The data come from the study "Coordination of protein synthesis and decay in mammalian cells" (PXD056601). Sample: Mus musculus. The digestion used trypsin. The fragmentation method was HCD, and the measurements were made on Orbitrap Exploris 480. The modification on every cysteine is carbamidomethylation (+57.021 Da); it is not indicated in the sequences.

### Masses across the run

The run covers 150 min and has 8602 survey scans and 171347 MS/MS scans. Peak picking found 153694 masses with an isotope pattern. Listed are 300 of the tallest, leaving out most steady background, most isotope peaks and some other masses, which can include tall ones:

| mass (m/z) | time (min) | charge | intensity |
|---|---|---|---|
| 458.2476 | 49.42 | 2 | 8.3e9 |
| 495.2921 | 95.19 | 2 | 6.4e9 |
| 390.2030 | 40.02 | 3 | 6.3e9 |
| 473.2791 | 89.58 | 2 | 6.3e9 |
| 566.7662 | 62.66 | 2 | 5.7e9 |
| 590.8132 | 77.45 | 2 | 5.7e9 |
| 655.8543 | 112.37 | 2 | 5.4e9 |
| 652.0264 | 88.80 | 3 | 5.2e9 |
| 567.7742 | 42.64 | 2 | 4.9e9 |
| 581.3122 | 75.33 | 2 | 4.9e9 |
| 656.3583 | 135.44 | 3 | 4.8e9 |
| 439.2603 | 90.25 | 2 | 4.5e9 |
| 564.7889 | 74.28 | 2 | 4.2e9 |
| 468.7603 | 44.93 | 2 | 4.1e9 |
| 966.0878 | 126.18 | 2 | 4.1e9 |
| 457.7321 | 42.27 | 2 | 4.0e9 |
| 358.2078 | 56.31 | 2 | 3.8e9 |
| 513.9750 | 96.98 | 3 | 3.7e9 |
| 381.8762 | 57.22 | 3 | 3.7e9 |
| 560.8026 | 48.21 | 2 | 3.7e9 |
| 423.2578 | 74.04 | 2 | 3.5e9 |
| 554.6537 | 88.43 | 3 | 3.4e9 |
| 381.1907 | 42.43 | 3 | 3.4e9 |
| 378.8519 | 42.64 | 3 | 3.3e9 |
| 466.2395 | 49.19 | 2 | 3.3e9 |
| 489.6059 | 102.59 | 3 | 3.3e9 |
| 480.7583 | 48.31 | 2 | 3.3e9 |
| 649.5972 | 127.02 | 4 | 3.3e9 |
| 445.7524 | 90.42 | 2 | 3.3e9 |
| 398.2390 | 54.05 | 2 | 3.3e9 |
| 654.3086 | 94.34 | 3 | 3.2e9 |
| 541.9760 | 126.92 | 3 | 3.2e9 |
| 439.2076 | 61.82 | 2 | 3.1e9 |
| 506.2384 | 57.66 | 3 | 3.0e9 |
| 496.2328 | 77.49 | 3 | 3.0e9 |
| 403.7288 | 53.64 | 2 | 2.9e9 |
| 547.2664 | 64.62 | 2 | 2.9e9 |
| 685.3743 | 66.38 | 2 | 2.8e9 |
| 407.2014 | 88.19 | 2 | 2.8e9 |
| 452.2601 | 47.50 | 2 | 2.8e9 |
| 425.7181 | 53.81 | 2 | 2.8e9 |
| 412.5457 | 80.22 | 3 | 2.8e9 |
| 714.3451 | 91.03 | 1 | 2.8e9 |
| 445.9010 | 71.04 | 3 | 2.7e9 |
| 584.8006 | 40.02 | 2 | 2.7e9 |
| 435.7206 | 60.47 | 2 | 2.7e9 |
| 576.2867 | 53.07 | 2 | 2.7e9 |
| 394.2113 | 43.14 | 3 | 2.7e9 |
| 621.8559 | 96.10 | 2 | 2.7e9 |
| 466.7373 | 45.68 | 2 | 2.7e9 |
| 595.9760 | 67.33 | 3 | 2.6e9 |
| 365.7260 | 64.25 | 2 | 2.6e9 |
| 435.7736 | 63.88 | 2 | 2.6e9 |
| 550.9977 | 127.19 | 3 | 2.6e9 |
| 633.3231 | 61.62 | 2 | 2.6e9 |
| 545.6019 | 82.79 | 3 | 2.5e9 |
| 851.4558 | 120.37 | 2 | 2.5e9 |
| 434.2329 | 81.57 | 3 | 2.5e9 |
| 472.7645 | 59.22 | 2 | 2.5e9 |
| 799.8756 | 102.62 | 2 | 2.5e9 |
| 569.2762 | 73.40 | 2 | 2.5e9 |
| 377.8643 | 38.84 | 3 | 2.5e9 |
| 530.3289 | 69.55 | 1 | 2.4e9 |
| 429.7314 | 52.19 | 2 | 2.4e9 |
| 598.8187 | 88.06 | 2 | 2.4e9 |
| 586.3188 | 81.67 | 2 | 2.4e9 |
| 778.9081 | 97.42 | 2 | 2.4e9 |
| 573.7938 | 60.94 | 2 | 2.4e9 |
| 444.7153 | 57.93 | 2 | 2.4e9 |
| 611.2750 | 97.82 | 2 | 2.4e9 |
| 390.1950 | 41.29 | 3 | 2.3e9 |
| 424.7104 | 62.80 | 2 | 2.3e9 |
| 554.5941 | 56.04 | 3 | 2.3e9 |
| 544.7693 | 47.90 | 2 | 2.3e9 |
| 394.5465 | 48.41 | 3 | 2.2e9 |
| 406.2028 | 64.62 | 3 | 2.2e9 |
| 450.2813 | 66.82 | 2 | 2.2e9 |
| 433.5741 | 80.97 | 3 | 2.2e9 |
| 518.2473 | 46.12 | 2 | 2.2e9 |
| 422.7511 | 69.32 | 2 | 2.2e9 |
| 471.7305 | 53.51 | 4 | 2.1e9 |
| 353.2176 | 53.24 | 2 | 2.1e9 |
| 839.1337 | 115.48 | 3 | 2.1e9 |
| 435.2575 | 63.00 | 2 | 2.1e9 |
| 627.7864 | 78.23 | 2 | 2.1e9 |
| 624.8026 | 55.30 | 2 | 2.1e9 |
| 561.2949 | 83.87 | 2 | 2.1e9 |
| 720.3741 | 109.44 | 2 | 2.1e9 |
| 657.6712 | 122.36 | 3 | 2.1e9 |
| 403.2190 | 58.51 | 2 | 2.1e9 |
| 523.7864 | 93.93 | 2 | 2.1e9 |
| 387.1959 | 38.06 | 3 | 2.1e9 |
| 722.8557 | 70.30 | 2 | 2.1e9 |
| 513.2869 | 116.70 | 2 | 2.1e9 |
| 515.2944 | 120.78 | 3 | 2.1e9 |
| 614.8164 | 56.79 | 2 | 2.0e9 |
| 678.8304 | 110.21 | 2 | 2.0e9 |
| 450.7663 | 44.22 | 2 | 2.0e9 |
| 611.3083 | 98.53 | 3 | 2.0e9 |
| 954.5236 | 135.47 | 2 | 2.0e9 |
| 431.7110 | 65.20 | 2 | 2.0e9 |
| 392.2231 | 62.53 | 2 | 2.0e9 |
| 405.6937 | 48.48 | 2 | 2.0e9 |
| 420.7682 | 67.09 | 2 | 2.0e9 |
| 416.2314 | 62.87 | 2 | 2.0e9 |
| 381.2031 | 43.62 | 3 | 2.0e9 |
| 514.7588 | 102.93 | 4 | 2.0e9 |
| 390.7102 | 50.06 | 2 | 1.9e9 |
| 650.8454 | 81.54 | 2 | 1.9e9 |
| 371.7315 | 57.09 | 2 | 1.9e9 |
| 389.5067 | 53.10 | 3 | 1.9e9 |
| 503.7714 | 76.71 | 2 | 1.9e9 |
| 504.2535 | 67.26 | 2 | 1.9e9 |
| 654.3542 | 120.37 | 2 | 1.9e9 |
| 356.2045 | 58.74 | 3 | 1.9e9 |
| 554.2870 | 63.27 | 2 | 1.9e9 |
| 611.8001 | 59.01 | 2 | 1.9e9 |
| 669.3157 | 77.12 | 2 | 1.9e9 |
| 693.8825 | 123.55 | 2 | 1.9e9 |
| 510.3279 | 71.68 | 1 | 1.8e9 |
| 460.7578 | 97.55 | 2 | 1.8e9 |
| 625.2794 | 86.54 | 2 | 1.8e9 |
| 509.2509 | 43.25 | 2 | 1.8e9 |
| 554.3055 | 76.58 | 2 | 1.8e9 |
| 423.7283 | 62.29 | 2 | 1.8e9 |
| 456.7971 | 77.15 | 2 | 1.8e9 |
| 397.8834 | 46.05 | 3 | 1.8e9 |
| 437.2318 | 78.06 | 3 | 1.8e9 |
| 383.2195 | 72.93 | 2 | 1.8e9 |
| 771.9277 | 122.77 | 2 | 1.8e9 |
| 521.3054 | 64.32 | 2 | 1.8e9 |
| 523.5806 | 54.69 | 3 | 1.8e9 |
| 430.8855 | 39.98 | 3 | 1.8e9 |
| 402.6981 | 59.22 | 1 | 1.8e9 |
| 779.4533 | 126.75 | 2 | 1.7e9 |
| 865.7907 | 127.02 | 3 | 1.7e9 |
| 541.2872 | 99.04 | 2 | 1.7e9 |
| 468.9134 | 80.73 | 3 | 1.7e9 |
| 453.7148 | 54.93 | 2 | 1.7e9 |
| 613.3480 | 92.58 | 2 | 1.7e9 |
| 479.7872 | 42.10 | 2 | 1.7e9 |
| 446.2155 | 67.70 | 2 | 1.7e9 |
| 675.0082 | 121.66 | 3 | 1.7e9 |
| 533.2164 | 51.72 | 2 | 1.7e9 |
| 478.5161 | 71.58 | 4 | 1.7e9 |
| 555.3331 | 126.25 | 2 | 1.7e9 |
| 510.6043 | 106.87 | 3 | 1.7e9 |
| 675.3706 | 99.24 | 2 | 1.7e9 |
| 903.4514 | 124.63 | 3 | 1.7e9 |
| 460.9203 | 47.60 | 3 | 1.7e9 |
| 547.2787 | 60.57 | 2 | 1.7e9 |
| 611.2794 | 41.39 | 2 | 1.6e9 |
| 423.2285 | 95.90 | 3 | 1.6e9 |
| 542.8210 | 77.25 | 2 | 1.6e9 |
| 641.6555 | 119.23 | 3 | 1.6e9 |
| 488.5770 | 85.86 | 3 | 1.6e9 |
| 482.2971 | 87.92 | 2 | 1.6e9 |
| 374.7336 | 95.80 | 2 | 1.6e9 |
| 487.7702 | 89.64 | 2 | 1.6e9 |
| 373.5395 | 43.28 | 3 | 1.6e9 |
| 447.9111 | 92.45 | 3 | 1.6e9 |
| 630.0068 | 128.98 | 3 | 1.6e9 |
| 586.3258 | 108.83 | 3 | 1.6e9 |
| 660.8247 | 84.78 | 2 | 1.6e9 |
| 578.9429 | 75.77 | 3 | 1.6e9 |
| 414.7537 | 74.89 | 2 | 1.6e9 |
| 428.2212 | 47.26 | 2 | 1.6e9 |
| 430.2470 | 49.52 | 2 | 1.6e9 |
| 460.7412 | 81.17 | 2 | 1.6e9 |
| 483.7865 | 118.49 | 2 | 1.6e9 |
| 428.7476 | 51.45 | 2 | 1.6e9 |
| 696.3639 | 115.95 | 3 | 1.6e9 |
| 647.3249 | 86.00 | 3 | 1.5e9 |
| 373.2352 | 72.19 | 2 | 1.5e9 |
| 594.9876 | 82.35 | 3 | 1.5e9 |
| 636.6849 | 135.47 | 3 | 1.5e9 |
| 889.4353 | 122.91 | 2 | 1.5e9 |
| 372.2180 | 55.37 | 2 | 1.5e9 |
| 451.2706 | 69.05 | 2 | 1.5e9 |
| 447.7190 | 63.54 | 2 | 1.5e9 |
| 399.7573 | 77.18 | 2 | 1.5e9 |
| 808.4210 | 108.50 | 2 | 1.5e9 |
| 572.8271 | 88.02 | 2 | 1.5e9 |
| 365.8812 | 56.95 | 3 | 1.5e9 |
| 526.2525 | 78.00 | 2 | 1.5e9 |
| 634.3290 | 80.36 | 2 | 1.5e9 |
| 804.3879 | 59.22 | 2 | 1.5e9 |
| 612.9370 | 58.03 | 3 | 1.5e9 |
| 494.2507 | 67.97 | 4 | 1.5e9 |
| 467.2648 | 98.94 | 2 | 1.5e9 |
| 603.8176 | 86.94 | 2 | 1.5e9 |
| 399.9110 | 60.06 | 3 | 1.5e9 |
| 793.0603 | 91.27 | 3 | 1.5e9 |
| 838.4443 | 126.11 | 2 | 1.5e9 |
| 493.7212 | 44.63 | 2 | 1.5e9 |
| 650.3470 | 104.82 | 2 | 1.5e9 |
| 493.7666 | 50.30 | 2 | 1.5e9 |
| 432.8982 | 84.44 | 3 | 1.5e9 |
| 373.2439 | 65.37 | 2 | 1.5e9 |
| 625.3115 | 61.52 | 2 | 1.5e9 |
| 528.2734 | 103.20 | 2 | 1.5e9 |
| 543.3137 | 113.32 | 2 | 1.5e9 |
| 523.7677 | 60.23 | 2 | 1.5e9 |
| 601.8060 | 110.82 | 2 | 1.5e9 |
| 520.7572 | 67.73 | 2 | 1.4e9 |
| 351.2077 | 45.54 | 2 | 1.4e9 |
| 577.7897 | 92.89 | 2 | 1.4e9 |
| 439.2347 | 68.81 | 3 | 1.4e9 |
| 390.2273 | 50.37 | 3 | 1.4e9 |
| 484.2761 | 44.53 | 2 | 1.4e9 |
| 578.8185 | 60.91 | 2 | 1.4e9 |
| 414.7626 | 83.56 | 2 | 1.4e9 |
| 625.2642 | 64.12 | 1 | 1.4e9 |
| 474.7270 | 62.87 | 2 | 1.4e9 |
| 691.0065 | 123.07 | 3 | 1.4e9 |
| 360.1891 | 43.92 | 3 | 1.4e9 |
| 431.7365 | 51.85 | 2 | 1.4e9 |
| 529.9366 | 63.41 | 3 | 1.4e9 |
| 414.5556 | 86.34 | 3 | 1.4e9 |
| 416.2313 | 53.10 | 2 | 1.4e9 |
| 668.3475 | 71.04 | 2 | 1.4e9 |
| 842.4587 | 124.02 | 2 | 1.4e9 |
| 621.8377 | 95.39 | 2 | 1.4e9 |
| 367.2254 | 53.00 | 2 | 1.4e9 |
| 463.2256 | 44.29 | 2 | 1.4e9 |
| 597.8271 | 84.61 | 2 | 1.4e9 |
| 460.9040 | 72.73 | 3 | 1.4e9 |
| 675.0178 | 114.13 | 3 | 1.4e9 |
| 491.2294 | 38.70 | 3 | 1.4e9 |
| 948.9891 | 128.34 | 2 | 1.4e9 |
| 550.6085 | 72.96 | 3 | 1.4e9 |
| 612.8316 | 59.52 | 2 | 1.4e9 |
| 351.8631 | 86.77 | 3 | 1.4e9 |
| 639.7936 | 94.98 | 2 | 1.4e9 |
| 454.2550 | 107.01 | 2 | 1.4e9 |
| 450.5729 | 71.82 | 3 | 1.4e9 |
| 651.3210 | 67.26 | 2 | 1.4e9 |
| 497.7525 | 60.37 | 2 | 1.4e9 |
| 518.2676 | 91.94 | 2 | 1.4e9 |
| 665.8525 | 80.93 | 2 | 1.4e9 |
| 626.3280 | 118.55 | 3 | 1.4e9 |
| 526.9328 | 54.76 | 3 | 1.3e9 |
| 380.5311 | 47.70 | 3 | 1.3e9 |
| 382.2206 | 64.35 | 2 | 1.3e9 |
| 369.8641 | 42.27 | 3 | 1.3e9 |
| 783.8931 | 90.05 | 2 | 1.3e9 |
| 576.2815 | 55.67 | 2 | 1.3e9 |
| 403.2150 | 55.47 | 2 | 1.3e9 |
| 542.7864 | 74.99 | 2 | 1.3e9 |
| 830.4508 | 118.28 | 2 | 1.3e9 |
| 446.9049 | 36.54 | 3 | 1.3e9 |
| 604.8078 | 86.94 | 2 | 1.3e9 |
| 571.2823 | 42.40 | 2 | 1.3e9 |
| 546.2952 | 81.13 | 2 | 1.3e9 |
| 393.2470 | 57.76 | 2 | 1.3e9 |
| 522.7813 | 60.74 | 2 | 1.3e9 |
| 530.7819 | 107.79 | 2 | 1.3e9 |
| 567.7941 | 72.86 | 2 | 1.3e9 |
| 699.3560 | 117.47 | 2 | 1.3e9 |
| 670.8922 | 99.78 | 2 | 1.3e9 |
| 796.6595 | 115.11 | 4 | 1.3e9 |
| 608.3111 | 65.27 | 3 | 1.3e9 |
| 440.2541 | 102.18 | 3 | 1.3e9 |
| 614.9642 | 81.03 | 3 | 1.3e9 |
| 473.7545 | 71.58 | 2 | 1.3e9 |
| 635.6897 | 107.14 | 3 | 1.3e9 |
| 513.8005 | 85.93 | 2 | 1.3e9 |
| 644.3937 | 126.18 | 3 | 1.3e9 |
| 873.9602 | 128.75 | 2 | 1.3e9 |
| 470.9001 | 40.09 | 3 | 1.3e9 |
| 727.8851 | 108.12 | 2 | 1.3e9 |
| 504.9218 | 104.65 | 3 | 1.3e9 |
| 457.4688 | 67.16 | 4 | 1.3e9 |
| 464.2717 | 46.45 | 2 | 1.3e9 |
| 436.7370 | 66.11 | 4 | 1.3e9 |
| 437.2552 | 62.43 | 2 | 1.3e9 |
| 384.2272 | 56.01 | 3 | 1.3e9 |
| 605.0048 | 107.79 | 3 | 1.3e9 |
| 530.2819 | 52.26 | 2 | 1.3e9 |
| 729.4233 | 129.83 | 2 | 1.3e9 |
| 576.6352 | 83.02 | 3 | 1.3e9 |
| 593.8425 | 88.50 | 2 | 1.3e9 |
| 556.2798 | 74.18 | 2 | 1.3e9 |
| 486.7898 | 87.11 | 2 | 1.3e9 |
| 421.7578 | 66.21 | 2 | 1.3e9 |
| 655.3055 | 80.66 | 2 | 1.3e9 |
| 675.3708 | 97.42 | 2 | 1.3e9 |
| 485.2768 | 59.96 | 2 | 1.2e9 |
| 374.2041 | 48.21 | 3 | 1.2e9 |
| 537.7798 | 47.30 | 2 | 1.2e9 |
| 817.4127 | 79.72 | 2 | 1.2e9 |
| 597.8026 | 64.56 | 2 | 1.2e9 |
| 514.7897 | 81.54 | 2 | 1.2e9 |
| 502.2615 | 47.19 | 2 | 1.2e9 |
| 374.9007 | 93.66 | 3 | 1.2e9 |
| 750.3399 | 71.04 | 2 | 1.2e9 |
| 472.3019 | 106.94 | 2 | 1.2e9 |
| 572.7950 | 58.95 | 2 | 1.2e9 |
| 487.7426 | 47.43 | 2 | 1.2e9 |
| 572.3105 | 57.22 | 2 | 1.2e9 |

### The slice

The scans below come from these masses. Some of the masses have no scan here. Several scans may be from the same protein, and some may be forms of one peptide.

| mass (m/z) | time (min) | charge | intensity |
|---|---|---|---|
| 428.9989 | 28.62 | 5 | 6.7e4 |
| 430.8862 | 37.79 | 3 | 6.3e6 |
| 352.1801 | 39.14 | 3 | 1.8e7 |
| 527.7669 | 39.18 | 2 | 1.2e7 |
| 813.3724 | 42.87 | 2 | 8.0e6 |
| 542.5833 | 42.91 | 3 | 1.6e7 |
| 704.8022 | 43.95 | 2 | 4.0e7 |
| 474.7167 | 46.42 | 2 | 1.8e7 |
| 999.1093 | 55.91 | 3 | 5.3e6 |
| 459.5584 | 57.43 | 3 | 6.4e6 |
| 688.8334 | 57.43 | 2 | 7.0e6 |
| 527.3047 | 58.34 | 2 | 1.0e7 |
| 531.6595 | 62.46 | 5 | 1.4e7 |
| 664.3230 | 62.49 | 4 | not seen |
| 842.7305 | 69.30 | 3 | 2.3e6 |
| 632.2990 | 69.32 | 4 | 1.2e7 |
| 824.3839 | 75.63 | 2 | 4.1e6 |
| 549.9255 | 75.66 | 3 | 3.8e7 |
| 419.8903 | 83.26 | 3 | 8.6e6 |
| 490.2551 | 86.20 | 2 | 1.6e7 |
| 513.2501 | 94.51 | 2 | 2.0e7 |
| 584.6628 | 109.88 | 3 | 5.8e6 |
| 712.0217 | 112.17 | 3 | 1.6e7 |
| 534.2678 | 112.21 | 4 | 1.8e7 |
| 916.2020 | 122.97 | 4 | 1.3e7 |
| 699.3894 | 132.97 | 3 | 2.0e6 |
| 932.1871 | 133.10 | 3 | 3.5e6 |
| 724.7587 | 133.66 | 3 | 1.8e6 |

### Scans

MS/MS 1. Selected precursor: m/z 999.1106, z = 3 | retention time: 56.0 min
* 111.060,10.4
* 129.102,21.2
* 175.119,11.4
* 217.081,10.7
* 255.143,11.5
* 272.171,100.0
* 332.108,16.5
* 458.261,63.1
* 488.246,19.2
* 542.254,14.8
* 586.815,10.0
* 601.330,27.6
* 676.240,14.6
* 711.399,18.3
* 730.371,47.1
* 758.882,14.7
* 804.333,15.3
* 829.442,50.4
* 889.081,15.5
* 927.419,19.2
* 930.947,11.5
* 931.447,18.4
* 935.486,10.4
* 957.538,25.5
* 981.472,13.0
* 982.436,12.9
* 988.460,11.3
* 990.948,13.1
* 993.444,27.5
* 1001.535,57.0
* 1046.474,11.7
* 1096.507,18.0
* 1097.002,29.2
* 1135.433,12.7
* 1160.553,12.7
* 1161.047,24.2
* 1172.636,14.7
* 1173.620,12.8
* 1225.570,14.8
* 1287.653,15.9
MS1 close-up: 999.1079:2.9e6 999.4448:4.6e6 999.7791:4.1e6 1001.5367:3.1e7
Peak labels:
175.12,y1 +R
272.17,y2 +P
488.25,y4 +SE
601.33,y5 +L
730.37,y6 +E
829.44,y7 +V
957.54,y8 +K
1172.64,y10 +SQ
586.82,y10(2+)
1287.65,y11 +D
758.88,y13(2+) +TQ
930.95,y16(2+) +SQE
988.46,y17(2+) +D
1096.51,y19(2+) +TD
1160.55,y20(2+) +K
217.08,b2 +TD
332.11,b3 +D
676.24,b6 +SQE
804.33,b7 +K
1135.43,b10 +TDD
255.14,y2-NH3
993.44,precursor-NH3(3+)
931.45,y16(2+) iso1
1097.00,y19(2+) iso1
1161.05,y20(2+) iso1
Suggested sequence: TDDSQEKTDDSQETQDSQKVELSEPR
Est. probability: 0.99
Next best: none

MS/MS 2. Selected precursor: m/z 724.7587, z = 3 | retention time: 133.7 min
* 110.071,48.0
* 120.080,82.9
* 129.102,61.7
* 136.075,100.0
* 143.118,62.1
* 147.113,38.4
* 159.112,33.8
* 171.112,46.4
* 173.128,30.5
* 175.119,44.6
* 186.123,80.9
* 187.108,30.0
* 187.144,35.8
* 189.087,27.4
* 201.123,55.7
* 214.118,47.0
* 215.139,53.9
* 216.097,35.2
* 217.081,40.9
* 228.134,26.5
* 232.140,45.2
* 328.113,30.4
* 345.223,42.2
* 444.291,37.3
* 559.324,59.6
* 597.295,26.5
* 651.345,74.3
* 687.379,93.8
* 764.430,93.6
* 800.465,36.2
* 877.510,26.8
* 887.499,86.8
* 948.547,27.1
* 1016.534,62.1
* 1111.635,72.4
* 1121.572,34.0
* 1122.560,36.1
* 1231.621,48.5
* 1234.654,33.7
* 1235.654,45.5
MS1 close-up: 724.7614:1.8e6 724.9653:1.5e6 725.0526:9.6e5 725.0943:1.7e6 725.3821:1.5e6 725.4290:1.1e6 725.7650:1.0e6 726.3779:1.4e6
Peak labels:
147.11,y1 +K
187.14,y3(2+) +LL
1111.64,y10
651.35,b6
764.43,b7 +I
877.51,b8 +L
948.55,b9 +A
129.10,y1-H2O
328.11,int(PDD)
110.07,Imm-H
Suggested sequence: THIDAIILALPDDLQGILLK
Est. probability: 0.90
Next best: none

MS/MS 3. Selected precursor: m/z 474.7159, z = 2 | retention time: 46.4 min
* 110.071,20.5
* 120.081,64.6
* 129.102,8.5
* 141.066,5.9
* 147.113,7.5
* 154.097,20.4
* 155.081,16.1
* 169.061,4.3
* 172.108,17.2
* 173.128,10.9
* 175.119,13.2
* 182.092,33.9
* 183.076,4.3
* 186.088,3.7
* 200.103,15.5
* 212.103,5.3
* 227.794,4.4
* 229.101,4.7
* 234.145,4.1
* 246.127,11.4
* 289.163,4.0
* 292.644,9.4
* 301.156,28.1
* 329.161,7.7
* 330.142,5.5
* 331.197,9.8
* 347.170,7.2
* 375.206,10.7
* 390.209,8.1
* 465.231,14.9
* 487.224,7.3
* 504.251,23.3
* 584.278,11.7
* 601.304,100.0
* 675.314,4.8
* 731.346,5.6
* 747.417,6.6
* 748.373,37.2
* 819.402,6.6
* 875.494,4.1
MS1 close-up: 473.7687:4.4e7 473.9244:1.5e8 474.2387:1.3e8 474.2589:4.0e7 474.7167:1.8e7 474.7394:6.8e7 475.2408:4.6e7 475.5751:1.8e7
Peak labels:
147.11,y1 +K
375.21,y3 +PM
675.31,y6 +DGQ
129.10,y1-H2O
329.16,y6-H2O(2+)
246.13,a2
Suggested sequence: CLDGQPMK
Est. probability: 0.90
Next best: none
Looks chimeric with: QAFPNTNR/2 at m/z 474.24, with y1 175.12, b2 200.10, y2 289.16, b3 347.17, y3 390.21, y4 504.25, y5 601.30, y6 748.37

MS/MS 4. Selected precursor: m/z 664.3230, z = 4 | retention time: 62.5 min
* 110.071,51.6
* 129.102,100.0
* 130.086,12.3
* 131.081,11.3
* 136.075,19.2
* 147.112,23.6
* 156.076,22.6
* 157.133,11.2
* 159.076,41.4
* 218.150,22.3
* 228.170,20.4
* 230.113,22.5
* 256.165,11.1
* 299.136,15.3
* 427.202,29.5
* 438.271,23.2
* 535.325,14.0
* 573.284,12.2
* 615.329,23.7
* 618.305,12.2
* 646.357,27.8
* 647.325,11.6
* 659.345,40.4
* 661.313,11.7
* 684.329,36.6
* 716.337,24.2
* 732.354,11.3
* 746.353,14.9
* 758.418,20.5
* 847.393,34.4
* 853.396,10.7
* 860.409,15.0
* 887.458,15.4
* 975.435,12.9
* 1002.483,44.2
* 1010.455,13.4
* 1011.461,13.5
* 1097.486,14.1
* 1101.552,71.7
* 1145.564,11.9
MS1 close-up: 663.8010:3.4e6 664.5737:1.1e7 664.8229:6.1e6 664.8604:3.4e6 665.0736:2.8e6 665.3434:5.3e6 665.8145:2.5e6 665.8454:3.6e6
Peak labels:
147.11,y1 +K
218.15,y2 +A
661.31,y7
732.35,y8 +A
860.41,y10 +GA
975.44,y11 +D
716.34,b7
853.40,b8 +H
427.20,b8(2+)
659.35,b12(2+)
746.35,b22(3+)
129.10,y1-H2O
130.09,y1-NH3
256.17,int(ALA)
110.07,Imm-H
Suggested sequence: KGCALADHLLHTQPHDGAAAGDAEAK
Est. probability: 0.90
Next best: none
Looks chimeric with: VKVDEVGGEALGR/2 at m/z 664.86, with b2 228.17, y8 758.42, y9 887.46, y10 1002.48, y11 1101.55

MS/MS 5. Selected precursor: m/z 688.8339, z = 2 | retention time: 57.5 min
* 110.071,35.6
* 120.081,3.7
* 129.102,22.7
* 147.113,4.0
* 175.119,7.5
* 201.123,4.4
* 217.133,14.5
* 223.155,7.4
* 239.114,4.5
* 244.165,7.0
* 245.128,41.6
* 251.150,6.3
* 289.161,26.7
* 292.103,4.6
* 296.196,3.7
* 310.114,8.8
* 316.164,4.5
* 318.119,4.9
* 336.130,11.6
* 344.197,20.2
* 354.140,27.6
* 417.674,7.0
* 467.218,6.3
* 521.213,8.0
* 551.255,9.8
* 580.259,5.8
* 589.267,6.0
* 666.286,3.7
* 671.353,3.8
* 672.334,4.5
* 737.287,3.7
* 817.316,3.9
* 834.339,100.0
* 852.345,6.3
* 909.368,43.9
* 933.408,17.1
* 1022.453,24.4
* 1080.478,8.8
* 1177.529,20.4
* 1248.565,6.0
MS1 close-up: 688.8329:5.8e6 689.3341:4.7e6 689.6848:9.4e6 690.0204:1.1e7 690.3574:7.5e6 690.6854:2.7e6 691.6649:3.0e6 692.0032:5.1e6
Peak labels:
175.12,y1 +R
521.21,y4 +ECG
737.29,y6 +TD
834.34,y7 +P
417.67,y7(2+)
933.41,y8 +V
1080.48,y9 +F
1177.53,y10 +P
589.27,y10(2+)
1248.57,y11 +A
817.32,y7-NH3
580.26,y10-H2O(2+)
316.16,int(APF)
344.20,int(PFV)
120.08,Imm-F
Suggested sequence: KAPFVPTDECGR
Est. probability: 0.99
Next best: none

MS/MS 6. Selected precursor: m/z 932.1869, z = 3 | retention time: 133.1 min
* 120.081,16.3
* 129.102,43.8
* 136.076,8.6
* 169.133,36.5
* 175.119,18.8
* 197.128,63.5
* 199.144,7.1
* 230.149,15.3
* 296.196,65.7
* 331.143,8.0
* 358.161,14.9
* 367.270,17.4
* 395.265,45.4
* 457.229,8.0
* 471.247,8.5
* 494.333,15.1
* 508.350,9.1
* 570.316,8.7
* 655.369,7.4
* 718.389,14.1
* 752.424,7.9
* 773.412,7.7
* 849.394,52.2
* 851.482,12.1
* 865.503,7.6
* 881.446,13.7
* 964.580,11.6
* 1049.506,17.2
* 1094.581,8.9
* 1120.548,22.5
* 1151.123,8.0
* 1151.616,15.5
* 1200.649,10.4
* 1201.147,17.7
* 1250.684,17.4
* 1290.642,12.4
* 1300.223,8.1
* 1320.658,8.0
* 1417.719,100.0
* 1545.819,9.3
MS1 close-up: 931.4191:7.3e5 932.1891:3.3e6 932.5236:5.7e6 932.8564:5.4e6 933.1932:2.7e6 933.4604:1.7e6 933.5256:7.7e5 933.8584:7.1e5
Peak labels:
175.12,y1 +R
849.39,y7
1049.51,y9 +SL
1120.55,y10 +A
1320.66,y12 +SI
1417.72,y13 +P
1545.82,y14 +K
773.41,y14(2+)
1094.58,y20(2+)
1151.12,y21(2+) +L
1200.65,y22(2+) +V
197.13,b2 +VP
296.20,b3 +V
395.27,b4 +V
494.33,b5 +V
851.48,b8 +LED
964.58,b9 +I
169.13,a2
367.27,a4
199.14,int(VV)
230.15,int(TK)
358.16,int(LED)
457.23,int(VLED)
471.25,int(LEDI)
508.35,int(PVVVL)
1151.62,y21(2+) iso1
1201.15,y22(2+) iso1
Suggested sequence: VPVVVLEDILATKPSIASLPMMSLDR
Est. probability: 0.99
Next best: none

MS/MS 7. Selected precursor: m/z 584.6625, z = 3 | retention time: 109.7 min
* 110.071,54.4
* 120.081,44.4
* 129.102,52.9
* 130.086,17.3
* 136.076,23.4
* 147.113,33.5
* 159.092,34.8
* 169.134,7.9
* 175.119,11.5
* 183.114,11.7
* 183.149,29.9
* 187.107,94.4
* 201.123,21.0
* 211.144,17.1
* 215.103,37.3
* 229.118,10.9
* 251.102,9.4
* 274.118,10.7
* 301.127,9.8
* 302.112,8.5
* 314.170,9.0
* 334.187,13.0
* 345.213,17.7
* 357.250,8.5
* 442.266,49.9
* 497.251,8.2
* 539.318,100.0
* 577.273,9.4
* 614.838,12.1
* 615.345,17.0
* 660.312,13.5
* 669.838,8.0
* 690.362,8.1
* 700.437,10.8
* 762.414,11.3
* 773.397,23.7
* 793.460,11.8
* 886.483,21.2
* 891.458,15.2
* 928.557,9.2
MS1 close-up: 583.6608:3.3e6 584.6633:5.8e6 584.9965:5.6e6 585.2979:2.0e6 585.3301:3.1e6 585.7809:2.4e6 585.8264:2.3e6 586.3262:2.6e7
Peak labels:
147.11,y1 +K
345.21,y3 +PT
442.27,y4 +P
539.32,y5 +P
928.56,y8 +YLI
614.84,y10(2+) +HY
215.10,b2 +DV
129.10,y1-H2O
130.09,y1-NH3
187.11,a2
183.15,int(IP-CO)
211.14,int(IP)
301.13,int(HY)
334.19,int(PVH)
497.25,int(PVHY)
577.27,int(HYYL)
660.31,int(PVHYY)
773.40,int(PVHYYL)
110.07,Imm-H
136.08,Imm-Y
615.35,y10(2+) iso1
Suggested sequence: DVIPVHYYLIPPPTK
Est. probability: 0.99
Next best: none

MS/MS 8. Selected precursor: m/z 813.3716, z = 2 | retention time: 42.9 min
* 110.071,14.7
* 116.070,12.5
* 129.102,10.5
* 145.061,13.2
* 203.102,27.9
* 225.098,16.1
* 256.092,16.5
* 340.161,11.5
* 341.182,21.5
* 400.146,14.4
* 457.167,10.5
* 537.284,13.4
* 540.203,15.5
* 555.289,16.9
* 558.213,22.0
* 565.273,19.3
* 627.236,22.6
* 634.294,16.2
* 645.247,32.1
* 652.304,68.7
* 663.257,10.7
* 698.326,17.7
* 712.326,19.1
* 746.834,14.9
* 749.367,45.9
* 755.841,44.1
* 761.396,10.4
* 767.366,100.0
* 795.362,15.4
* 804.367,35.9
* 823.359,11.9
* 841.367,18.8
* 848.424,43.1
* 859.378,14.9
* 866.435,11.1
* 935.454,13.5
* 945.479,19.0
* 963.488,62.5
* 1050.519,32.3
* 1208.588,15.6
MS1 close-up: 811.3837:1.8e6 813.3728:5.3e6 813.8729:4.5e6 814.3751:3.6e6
Peak labels:
116.07,y1 +P
203.10,y2 +S
340.16,y3 +H
555.29,y5 +KS
767.37,y7 +PD
866.44,y8 +V
963.49,y9 +P
1050.52,y10 +S
1208.59,y12 +GT
145.06,b2 +GS
663.26,b8
859.38,b10 +PV
712.33,b15(2+)
755.84,b16(2+) +S
652.30,y6-H2O
848.42,y8-H2O
945.48,y9-H2O
256.09,b3-H2O
400.15,b5-H2O
457.17,b6-H2O
558.21,b7-H2O
645.25,b8-H2O
841.37,b10-H2O
746.83,b16-H2O(2+)
804.37,precursor-H2O(2+)
225.10,int(SH)
341.18,int(PDK)
565.27,int(PDKSH)
110.07,Imm-H
Suggested sequence: GSEGSGTSPVPDKSHSP
Est. probability: 0.99
Next best: none

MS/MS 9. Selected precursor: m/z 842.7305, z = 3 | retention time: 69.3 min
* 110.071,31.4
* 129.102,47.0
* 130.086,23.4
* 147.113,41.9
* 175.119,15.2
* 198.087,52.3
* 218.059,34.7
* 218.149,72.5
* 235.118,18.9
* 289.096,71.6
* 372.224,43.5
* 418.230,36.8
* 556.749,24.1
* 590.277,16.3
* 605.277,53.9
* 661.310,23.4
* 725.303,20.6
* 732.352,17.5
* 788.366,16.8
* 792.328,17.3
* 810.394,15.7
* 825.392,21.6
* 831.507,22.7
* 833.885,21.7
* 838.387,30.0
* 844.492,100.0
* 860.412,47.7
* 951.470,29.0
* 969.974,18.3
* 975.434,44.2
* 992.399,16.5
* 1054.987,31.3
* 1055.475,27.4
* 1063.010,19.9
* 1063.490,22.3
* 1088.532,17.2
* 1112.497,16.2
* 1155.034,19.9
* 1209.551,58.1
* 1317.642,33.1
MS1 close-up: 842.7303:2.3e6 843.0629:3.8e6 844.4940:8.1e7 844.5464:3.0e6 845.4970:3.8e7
Against scan 4, this peptide measures about 128.09 Da lighter. Shared peaks include that scan's y1, y2, y7, y8, y10 and y11. Moved by the same mass: scan 4's b8 to 725.30 (b7 here).
Peak labels:
147.11,y1 +K
218.15,y2 +A
418.23,y4 +AE
590.28,y6 +GD
661.31,y7 +A
732.35,y8 +A
860.41,y10 +GA
975.43,y11 +D
1112.50,y12 +H
556.75,y12(2+)
1209.55,y13 +P
605.28,y13(2+)
788.37,y16(2+) +HTQ
969.97,y19(2+) +HLL
1063.01,y21(2+) +AD
218.06,b2 +GC
289.10,b3 +A
725.30,b7
838.39,b8 +L
951.47,b9 +L
1088.53,b10 +H
1317.64,b12 +TQ
833.89,b15(2+) +PHD
1054.99,b21(2+)
129.10,y1-H2O
130.09,y1-NH3
810.39,a8
235.12,int(PH)
110.07,Imm-H
Suggested sequence: GCALADHLLHTQPHDGAAAGDAEAK
Est. probability: 0.99
Next best: none

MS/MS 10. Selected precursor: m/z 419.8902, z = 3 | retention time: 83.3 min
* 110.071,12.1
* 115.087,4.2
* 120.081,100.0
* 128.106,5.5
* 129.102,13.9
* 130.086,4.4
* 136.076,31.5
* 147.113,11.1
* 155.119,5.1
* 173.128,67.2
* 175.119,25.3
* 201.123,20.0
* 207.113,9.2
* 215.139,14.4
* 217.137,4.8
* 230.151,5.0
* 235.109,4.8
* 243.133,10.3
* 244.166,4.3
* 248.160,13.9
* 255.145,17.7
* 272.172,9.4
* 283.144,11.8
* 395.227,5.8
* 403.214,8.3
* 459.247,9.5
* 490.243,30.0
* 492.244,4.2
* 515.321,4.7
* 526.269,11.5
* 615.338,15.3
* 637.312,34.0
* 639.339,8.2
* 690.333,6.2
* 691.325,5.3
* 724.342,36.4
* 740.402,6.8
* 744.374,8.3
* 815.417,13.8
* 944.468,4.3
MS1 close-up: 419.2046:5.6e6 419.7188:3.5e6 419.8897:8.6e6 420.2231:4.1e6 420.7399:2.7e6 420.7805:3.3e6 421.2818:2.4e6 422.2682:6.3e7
Peak labels:
175.12,y1 +R
459.25,y3 +FH
615.34,y5 +GV
744.37,y6 +E
815.42,y7 +A
944.47,y8 +E
201.12,b2 +SI
173.13,a2
215.14,int(LE-CO)
243.13,int(LE)
110.07,Imm-H
120.08,Imm-F
Suggested sequence: SILEAEGVFHR
Est. probability: 0.99
Next best: none

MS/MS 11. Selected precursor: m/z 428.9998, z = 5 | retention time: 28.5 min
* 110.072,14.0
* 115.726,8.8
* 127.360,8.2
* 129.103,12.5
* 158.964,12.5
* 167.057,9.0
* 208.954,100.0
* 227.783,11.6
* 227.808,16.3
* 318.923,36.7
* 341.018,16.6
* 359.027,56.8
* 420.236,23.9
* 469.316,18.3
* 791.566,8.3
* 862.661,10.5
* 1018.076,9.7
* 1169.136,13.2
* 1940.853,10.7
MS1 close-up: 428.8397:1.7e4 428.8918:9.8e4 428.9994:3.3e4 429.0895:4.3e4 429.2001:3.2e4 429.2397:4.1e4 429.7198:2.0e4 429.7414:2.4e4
Peak labels: no ion series assigned
Suggested sequence: not identified

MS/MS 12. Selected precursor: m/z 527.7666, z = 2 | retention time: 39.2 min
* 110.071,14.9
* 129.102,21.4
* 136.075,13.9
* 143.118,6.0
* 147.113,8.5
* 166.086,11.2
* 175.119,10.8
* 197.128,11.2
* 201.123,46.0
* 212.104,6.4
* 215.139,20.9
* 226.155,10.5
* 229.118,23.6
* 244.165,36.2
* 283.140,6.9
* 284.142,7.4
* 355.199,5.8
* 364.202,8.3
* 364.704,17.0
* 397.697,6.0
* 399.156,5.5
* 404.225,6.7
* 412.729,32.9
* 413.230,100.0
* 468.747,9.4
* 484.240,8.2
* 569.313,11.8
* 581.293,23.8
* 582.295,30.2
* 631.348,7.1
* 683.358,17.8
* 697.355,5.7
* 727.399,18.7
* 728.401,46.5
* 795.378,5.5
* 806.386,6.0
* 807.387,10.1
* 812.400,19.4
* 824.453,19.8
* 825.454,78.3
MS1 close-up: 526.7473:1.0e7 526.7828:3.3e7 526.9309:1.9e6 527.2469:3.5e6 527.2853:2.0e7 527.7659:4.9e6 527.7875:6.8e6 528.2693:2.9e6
Peak labels:
175.12,y1 +R
569.31,y5
683.36,y6 +N
812.40,y7 +E
795.38,y7-NH3
397.70,y7-H2O(2+)
215.14,a2
110.07,Imm-H
Suggested sequence: ELENGSHIR
Est. probability: 0.90
Next best: none

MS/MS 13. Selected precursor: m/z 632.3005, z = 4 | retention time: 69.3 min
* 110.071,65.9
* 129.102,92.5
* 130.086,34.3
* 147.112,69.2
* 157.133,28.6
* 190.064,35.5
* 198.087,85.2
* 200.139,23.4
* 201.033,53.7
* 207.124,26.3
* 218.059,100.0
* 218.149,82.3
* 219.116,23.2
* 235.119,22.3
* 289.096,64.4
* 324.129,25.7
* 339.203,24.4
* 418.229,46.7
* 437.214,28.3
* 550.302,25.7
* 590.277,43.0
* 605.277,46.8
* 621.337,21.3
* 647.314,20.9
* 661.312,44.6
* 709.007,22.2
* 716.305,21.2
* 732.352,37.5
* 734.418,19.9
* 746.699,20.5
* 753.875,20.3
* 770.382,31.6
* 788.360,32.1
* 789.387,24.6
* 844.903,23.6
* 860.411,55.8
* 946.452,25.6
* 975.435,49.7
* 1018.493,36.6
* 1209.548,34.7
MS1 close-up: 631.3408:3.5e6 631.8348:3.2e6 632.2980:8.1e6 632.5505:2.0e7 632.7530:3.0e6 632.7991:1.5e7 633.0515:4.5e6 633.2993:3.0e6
The same neutral mass as scan 9, at another charge and at about the same time. The peaks in common include scan 9's y6, y7, y8, y10, y11, y13, y13(2+) and y16(2+).
Peak labels:
147.11,y1 +K
218.15,y2 +A
418.23,y4 +AE
590.28,y6 +GD
661.31,y7 +A
732.35,y8 +A
860.41,y10 +GA
975.44,y11 +D
1209.55,y13 +PH
605.28,y13(2+)
788.36,y16(2+) +HTQ
844.90,y17(2+) +L
709.01,y21(3+)
746.70,y22(3+) +L
770.38,y23(3+) +A
218.06,b2 +GC
289.10,b3 +A
129.10,y1-H2O
130.09,y1-NH3
200.14,y2-H2O
190.06,a2
207.12,int(PH-CO)
235.12,int(PH)
324.13,int(ADH)
437.21,int(LADH)
110.07,Imm-H
Suggested sequence: GCALADHLLHTQPHDGAAAGDAEAK
Est. probability: 0.99
Next best: none

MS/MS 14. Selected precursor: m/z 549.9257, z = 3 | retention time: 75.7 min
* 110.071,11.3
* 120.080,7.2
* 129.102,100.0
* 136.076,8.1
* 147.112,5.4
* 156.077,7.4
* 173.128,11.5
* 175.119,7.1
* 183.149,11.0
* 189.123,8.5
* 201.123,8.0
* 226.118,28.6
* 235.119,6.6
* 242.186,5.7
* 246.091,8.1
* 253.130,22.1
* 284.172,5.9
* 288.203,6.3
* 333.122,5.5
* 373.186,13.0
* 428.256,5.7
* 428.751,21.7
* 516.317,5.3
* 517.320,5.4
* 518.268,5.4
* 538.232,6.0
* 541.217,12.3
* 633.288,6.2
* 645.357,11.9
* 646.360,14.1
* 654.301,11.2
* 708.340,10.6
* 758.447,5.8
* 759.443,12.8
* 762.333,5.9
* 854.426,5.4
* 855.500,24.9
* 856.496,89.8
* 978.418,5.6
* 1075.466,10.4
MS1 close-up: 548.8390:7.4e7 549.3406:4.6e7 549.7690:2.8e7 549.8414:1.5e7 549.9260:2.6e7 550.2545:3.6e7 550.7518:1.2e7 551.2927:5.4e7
Peak labels:
147.11,y1 +K
284.17,y2 +H
518.27,y4 +SF
633.29,y5 +D
762.33,y6 +E
978.42,y8 +SE
1075.47,y9 +P
538.23,y9(2+)
201.12,b2 +LS
129.10,y1-H2O
173.13,a2
110.07,Imm-H
120.08,Imm-F
Suggested sequence: LSPQFPSEEDSFHK
Est. probability: 0.99
Next best: none

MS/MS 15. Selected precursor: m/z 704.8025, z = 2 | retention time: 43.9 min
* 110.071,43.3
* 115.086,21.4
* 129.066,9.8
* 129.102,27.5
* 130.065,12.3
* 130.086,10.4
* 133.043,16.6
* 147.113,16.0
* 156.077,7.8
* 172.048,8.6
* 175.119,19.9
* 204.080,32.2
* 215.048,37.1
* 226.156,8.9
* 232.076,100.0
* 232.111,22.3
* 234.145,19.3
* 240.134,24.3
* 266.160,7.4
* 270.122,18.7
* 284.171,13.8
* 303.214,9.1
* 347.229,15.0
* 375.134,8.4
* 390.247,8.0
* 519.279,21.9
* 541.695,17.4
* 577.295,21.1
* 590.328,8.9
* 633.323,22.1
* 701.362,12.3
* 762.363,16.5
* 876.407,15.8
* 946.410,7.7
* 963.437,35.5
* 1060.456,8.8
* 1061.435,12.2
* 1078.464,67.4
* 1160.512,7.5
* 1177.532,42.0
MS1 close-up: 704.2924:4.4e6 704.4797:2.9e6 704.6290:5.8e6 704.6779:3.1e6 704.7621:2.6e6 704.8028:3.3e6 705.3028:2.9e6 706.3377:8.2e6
Peak labels:
147.11,y1 +K
234.15,y2 +S
347.23,y3 +L
519.28,y5 +GD
633.32,y6 +N
762.36,y7 +E
876.41,y8 +N
963.44,y9 +S
1078.46,y10 +D
1177.53,y11 +V
232.08,b2 +AC
129.10,y1-H2O
130.09,y1-NH3
946.41,y9-NH3
1060.46,y10-H2O
1061.44,y10-NH3
1160.51,y11-NH3
204.08,a2
375.13,int(CVD)
133.04,Imm-C(cam)
Suggested sequence: ACVDSNENGDLSK
Est. probability: 0.99
Next best: none

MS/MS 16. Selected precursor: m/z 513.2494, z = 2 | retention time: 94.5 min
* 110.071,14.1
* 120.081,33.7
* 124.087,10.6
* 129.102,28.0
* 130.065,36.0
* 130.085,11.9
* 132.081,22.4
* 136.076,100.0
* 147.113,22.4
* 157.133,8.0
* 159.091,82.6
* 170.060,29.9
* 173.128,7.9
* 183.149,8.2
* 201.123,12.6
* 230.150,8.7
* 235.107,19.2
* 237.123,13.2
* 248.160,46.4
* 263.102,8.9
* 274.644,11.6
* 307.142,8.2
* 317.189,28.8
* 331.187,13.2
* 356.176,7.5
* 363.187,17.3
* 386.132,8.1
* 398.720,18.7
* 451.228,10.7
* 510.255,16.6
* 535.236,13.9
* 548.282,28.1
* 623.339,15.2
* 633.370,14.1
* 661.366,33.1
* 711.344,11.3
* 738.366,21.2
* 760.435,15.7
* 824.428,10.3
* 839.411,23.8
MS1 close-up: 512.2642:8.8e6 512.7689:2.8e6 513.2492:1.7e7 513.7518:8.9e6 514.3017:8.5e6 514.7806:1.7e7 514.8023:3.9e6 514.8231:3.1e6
Peak labels:
147.11,y1 +K
248.16,y2 +T
363.19,y3 +D
510.26,y4 +F
623.34,y5 +L
738.37,y6 +D
839.41,y7 +T
129.10,y1-H2O
130.09,y1-NH3
230.15,y2-H2O
120.08,Imm-F
159.09,Imm-W
Suggested sequence: WTDLFDTK
Est. probability: 0.99
Next best: none

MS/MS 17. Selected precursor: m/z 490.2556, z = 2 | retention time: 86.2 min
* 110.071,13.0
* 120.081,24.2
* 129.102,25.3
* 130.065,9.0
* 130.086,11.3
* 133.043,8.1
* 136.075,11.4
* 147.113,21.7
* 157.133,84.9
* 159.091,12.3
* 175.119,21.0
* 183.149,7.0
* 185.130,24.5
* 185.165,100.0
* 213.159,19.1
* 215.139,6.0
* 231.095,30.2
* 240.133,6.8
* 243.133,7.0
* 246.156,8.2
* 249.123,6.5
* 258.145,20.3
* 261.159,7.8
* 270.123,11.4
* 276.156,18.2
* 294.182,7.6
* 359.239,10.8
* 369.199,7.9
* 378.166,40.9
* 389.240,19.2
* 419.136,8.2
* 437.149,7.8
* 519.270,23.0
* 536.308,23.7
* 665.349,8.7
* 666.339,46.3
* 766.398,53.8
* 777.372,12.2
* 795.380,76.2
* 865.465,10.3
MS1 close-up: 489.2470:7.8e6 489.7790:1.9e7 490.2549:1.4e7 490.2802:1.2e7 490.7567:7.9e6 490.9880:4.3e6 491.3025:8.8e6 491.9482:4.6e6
Peak labels:
175.12,y1 +R
246.16,y2 +A
359.24,y3 +I
519.27,y4 +C
666.34,y5 +F
795.38,y6 +E
185.13,b2 +AI
777.37,y6-H2O
157.13,a2
419.14,int(EFC-H2O)
437.15,int(EFC)
120.08,Imm-F
133.04,Imm-C(cam)
Suggested sequence: AIEFCIAR
Est. probability: 0.99
Next best: none
Looks chimeric with: LVTEFLEK/2 at m/z 489.78, with y1 147.11, b2 213.16, y2 276.16, y3 389.24, y4 536.31, y5 665.35, y6 766.40, y7 865.47

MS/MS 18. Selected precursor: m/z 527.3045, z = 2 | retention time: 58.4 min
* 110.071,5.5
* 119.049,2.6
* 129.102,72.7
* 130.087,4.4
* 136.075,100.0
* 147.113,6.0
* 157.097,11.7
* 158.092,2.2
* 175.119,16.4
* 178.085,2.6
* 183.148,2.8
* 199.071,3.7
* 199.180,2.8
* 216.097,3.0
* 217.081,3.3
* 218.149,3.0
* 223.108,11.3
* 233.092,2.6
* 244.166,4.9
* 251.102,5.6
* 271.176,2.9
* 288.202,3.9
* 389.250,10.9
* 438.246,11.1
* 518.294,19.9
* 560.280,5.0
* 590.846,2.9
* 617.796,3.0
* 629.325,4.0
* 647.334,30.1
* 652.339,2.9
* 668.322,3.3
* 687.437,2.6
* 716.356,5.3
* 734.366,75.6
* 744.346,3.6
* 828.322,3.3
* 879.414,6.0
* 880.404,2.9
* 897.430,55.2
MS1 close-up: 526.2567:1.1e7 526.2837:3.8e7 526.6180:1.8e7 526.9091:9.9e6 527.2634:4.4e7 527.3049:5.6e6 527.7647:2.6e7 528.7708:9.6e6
Peak labels:
147.11,y1 +K
218.15,y2 +A
687.44,y7
652.34,b7
129.10,y1-H2O
130.09,y1-NH3
271.18,y3-H2O
518.29,precursor-H2O(2+)
110.07,Imm-H
Suggested sequence: AGTHTLALAAK
Est. probability: 0.70
Next best: LKFFETLR (0.10); something else (0.20)

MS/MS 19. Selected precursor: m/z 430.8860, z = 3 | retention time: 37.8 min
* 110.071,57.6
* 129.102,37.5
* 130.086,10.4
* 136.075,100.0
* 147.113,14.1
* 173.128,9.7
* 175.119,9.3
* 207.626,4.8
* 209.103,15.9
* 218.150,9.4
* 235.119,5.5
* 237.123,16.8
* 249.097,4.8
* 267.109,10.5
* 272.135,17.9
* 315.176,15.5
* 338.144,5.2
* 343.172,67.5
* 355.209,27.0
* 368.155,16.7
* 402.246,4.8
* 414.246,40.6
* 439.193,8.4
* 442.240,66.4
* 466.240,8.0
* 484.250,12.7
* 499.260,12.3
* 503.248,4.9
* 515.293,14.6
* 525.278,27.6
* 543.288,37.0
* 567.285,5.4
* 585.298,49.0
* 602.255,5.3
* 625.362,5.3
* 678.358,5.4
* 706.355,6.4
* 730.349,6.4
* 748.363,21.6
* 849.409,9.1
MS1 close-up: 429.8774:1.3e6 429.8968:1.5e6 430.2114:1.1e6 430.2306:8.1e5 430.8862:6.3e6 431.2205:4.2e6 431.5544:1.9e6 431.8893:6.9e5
Peak labels:
147.11,y1 +K
218.15,y2 +A
355.21,y3 +H
484.25,y4 +E
585.30,y5 +T
748.36,y6 +Y
849.41,y7 +T
272.14,b2 +RD
343.17,b3 +A
442.24,b4 +V
543.29,b5 +T
706.36,b6 +Y
129.10,y1-H2O
130.09,y1-NH3
466.24,y4-H2O
567.29,y5-H2O
730.35,y6-H2O
525.28,b5-H2O
315.18,a3
414.25,a4
515.29,a5
678.36,a6
209.10,int(HA)
249.10,int(EH-H2O)
267.11,int(EH)
338.14,int(EHA)
368.16,int(TEH)
439.19,int(TEHA)
110.07,Imm-H
136.08,Imm-Y
Suggested sequence: RDAVTYTEHAK
Est. probability: 0.99
Next best: none

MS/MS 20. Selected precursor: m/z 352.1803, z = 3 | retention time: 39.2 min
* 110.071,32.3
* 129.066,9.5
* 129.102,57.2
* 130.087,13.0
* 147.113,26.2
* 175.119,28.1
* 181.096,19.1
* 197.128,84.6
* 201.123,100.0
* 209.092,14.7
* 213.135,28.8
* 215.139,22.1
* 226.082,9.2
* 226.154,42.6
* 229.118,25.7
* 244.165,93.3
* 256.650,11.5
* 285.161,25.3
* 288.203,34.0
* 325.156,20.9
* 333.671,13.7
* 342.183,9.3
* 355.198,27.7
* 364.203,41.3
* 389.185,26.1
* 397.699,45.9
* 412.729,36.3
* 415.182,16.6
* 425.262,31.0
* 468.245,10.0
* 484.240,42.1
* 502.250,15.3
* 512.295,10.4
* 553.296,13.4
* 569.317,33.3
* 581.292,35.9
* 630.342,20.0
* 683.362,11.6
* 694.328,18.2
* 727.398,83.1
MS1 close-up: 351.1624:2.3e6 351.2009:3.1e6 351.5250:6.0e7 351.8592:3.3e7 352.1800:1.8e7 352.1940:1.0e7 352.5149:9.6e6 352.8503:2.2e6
Same neutral mass as scan 12, at another charge and at about the same time. Shared peaks include that scan's y1, y5 and y6.
Peak labels:
175.12,y1 +R
288.20,y2 +I
425.26,y3 +H
213.14,y3(2+)
512.30,y4 +S
256.65,y4(2+)
569.32,y5 +G
285.16,y5(2+)
683.36,y6 +N
342.18,y6(2+)
333.67,y6-NH3(2+)
397.70,y7-H2O(2+)
215.14,a2
110.07,Imm-H
Suggested sequence: ELENGSHIR
Est. probability: 0.99
Next best: none

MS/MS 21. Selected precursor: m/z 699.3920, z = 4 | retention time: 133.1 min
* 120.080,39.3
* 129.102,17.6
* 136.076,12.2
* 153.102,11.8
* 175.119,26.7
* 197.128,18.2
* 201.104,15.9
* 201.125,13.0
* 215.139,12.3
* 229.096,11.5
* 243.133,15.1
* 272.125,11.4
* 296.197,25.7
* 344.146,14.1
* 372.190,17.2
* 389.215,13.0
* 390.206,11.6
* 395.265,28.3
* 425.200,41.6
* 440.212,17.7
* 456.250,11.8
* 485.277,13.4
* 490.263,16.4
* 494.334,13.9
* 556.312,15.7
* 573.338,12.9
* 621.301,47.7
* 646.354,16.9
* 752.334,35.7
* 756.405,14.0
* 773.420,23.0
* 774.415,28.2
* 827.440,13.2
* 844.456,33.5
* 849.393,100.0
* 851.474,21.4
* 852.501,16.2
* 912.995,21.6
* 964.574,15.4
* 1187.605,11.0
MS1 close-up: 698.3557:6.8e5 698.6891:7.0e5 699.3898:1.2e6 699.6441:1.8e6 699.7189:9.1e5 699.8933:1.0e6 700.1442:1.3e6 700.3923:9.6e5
The same neutral mass as scan 6, in a different charge state and at about the same time. The peaks in common include that scan's b3, b4, b5, b8, b9, y1, y7 and y14(2+).
Peak labels:
175.12,y1 +R
490.26,y4 +SLD
621.30,y5 +M
752.33,y6 +M
849.39,y7 +P
425.20,y7(2+)
773.42,y14(2+)
197.13,b2 +VP
296.20,b3 +V
395.27,b4 +V
494.33,b5 +V
851.47,b8 +LED
964.57,b9 +I
201.13,int(SI)
215.14,int(LE-CO)
243.13,int(LE)
Suggested sequence: VPVVVLEDILATKPSIASLPMMSLDR
Est. probability: 0.90
Next best: none

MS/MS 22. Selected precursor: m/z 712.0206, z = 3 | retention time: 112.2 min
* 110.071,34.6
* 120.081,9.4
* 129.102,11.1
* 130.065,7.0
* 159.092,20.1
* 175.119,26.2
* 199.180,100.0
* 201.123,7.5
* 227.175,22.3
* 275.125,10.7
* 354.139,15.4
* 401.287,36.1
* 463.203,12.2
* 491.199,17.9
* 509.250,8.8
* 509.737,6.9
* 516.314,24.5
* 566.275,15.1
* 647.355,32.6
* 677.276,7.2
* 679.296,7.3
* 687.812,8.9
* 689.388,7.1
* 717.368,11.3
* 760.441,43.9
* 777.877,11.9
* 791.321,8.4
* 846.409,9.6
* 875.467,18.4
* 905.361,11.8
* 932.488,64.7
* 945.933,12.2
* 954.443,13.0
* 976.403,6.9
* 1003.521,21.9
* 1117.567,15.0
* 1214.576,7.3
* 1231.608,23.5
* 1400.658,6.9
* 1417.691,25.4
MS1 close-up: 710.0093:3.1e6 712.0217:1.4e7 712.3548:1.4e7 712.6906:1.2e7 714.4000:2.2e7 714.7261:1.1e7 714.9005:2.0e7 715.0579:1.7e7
Peak labels:
175.12,y1 +R
401.29,y3 +LI
516.31,y4 +D
647.36,y5 +M
760.44,y6 +L
875.47,y7 +D
932.49,y8 +G
1003.52,y9 +A
1117.57,y10 +N
1231.61,y11 +N
1417.69,y12 +W
777.88,y13(2+) +H
846.41,y14(2+) +H
954.44,y16(2+) +TD
227.18,b2 +LI
717.37,b6
509.25,b8(2+) +WN
566.28,b9(2+) +N
687.81,b12(2+) +AGD
1214.58,y11-NH3
1400.66,y12-NH3
945.93,y16-NH3(2+)
679.30,b12-NH3(2+)
199.18,a2
275.13,int(HH)
354.14,int(TDH)
491.20,int(TDHH)
110.07,Imm-H
159.09,Imm-W
Suggested sequence: LITDHHWNNAGDLMDLIR
Est. probability: 0.99
Next best: none

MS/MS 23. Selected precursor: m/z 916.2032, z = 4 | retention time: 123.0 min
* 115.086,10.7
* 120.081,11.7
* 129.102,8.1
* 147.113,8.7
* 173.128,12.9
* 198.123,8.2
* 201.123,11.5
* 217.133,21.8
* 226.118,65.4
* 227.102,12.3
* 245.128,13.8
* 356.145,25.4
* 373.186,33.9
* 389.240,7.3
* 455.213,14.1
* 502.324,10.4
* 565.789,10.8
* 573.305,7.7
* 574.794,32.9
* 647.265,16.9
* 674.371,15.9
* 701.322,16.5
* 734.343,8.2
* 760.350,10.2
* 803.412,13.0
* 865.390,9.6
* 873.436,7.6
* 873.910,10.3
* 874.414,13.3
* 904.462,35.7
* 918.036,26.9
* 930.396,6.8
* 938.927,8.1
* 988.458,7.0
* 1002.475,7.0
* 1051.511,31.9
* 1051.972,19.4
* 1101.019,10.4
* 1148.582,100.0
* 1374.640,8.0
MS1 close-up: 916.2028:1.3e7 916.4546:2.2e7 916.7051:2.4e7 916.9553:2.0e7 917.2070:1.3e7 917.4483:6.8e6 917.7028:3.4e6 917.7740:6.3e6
Peak labels:
147.11,y1 +K
389.24,y3 +LE
502.32,y4 +I
674.37,y6 +GD
803.41,y7 +E
904.46,y8 +T
1148.58,y10 +PF
574.79,y10(2+)
201.12,b2 +LS
573.31,b5 +PQF
129.10,y1-H2O
565.79,y10-H2O(2+)
173.13,a2
198.12,int(PQ-CO)
217.13,int(FP-CO)
226.12,int(PQ)
227.10,int(PE)
245.13,int(FP)
356.15,int(PEE)
373.19,int(PQF)
455.21,int(PEEV)
647.27,int(PFTEGD)
120.08,Imm-F
Suggested sequence: LSPQFPSEEDSFHKFVAPEEVLPFTEGDILEK
Est. probability: 0.90
Next best: none

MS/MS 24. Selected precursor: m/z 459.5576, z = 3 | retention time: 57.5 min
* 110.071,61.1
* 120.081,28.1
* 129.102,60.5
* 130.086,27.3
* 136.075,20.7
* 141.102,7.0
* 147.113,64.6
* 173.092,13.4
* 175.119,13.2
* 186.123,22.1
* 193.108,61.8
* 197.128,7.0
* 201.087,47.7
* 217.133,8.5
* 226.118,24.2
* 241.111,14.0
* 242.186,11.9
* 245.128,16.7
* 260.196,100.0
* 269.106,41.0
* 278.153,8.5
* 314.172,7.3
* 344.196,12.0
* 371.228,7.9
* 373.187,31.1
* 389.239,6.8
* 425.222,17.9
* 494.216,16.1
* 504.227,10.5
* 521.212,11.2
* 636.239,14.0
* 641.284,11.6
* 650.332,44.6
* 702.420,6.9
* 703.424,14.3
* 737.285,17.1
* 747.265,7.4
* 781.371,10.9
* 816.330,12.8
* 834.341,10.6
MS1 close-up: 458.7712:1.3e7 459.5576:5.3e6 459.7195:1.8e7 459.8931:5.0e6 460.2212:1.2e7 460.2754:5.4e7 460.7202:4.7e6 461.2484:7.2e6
Same neutral mass as scan 5, at another charge and at about the same time. Shared peaks include scan 5's y1, y4, y6 and y7.
Peak labels:
175.12,y1 +R
521.21,y4 +ECG
636.24,y5 +D
737.29,y6 +T
834.34,y7 +P
816.33,y7-H2O
120.08,Imm-F
Suggested sequence: KAPFVPTDECGR
Est. probability: 0.90
Next best: none
Looks chimeric with: HMPQFMK/2 at m/z 459.72, with y1 147.11, b2 269.11, y2 278.15, y3 425.22, b4 494.22, b5 641.28, y5 650.33, y6 781.37

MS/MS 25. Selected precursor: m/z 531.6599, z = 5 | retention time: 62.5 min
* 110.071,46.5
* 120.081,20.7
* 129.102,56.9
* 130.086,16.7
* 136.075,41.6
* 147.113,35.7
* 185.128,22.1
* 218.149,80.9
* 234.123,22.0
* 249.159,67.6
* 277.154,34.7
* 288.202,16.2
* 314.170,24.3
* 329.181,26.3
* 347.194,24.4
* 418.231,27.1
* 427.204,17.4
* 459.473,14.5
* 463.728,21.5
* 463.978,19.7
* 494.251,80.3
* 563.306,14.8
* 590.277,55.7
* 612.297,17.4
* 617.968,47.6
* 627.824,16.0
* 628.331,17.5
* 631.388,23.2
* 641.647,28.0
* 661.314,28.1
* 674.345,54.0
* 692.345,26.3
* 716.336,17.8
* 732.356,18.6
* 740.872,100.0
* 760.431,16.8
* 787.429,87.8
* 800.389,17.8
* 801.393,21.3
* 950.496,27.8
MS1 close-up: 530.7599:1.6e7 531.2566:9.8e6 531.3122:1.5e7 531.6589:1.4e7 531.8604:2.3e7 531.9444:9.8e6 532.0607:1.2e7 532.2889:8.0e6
The same neutral mass as scan 4, at another charge and at about the same time. Recurring here: that scan's b7, b8(2+), y1, y2, y7 and y8.
Peak labels:
147.11,y1 +K
218.15,y2 +A
347.19,y3 +E
418.23,y4 +A
590.28,y6 +GD
661.31,y7 +A
732.36,y8 +A
716.34,b7
427.20,b8(2+) +H
617.97,b17(3+)
641.65,b18(3+) +A
129.10,y1-H2O
130.09,y1-NH3
329.18,y3-H2O
110.07,Imm-H
Suggested sequence: KGCALADHLLHTQPHDGAAAGDAEAK
Est. probability: 0.90
Next best: none

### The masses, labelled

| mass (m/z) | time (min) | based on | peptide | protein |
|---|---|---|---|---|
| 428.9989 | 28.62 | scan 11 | unassigned | - |
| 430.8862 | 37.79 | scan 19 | RDAVTYTEHAK | H4c1 |
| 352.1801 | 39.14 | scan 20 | ELENGSHIR | Mcm3 |
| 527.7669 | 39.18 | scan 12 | ELENGSHIR | Mcm3 |
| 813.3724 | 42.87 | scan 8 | GSEGSGTSPVPDKSHSP | Mrps2 |
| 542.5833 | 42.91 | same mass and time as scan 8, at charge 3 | GSEGSGTSPVPDKSHSP | Mrps2 |
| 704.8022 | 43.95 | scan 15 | ACVDSNENGDLSK | Tpp2 |
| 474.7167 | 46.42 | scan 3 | CLDGQPMK | Poldip3 |
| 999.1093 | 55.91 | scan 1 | TDDSQEKTDDSQETQDSQKVELSEPR | Mcm3 |
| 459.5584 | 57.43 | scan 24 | KAPFVPTDECGR | Znf622 |
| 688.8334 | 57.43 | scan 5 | KAPFVPTDECGR | Znf622 |
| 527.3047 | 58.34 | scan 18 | AGTHTLALAAK (uncertain) | Eif2b2, if the peptide is right |
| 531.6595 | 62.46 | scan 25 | KGCALADHLLHTQPHDGAAAGDAEAK | Tpp2 |
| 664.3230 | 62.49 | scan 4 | KGCALADHLLHTQPHDGAAAGDAEAK | Tpp2 |
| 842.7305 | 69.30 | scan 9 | GCALADHLLHTQPHDGAAAGDAEAK | Tpp2 |
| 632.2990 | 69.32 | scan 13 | GCALADHLLHTQPHDGAAAGDAEAK | Tpp2 |
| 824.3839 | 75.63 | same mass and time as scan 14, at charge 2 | LSPQFPSEEDSFHK | Eif2b2 |
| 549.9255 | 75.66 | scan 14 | LSPQFPSEEDSFHK | Eif2b2 |
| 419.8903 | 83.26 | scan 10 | SILEAEGVFHR | Cd109 |
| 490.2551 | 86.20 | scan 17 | AIEFCIAR | Tpp2 |
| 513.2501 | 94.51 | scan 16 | WTDLFDTK | Tpp2 |
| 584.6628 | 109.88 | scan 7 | DVIPVHYYLIPPPTK | Tpp2 |
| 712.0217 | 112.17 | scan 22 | LITDHHWNNAGDLMDLIR | Eif2b2 |
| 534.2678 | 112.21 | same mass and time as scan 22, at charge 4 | LITDHHWNNAGDLMDLIR | Eif2b2 |
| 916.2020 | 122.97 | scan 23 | LSPQFPSEEDSFHKFVAPEEVLPFTEGDILEK | Eif2b2 |
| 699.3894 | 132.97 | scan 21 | VPVVVLEDILATKPSIASLPMMSLDR | Chaf1a |
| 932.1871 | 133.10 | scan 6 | VPVVVLEDILATKPSIASLPMMSLDR | Chaf1a |
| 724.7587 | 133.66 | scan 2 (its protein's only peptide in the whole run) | THIDAIILALPDDLQGILLK | Dennd6a (rests on one peptide) |

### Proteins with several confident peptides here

- Scans 1, 12 and 20: 2 peptides of DNA replication licensing factor MCM3 (Mcm3, P25206). These scans cover residues 328-336 and 722-747 of its 812 residues.
- Scans 4, 7, 9, 13, 15, 16, 17 and 25: 6 peptides of Tripeptidyl-peptidase 2 (Tpp2, Q64514). These scans cover residues 208-220, 729-736, 998-1012, 1140-1165 and 1186-1193 of its 1262 residues.
- Scans 14, 22 and 23: 3 peptides of Translation initiation factor eIF2B subunit beta (Eif2b2, Q99LD9). These scans cover residues 45-62 and 274-305 of its 351 residues. Scan 18 may belong here too.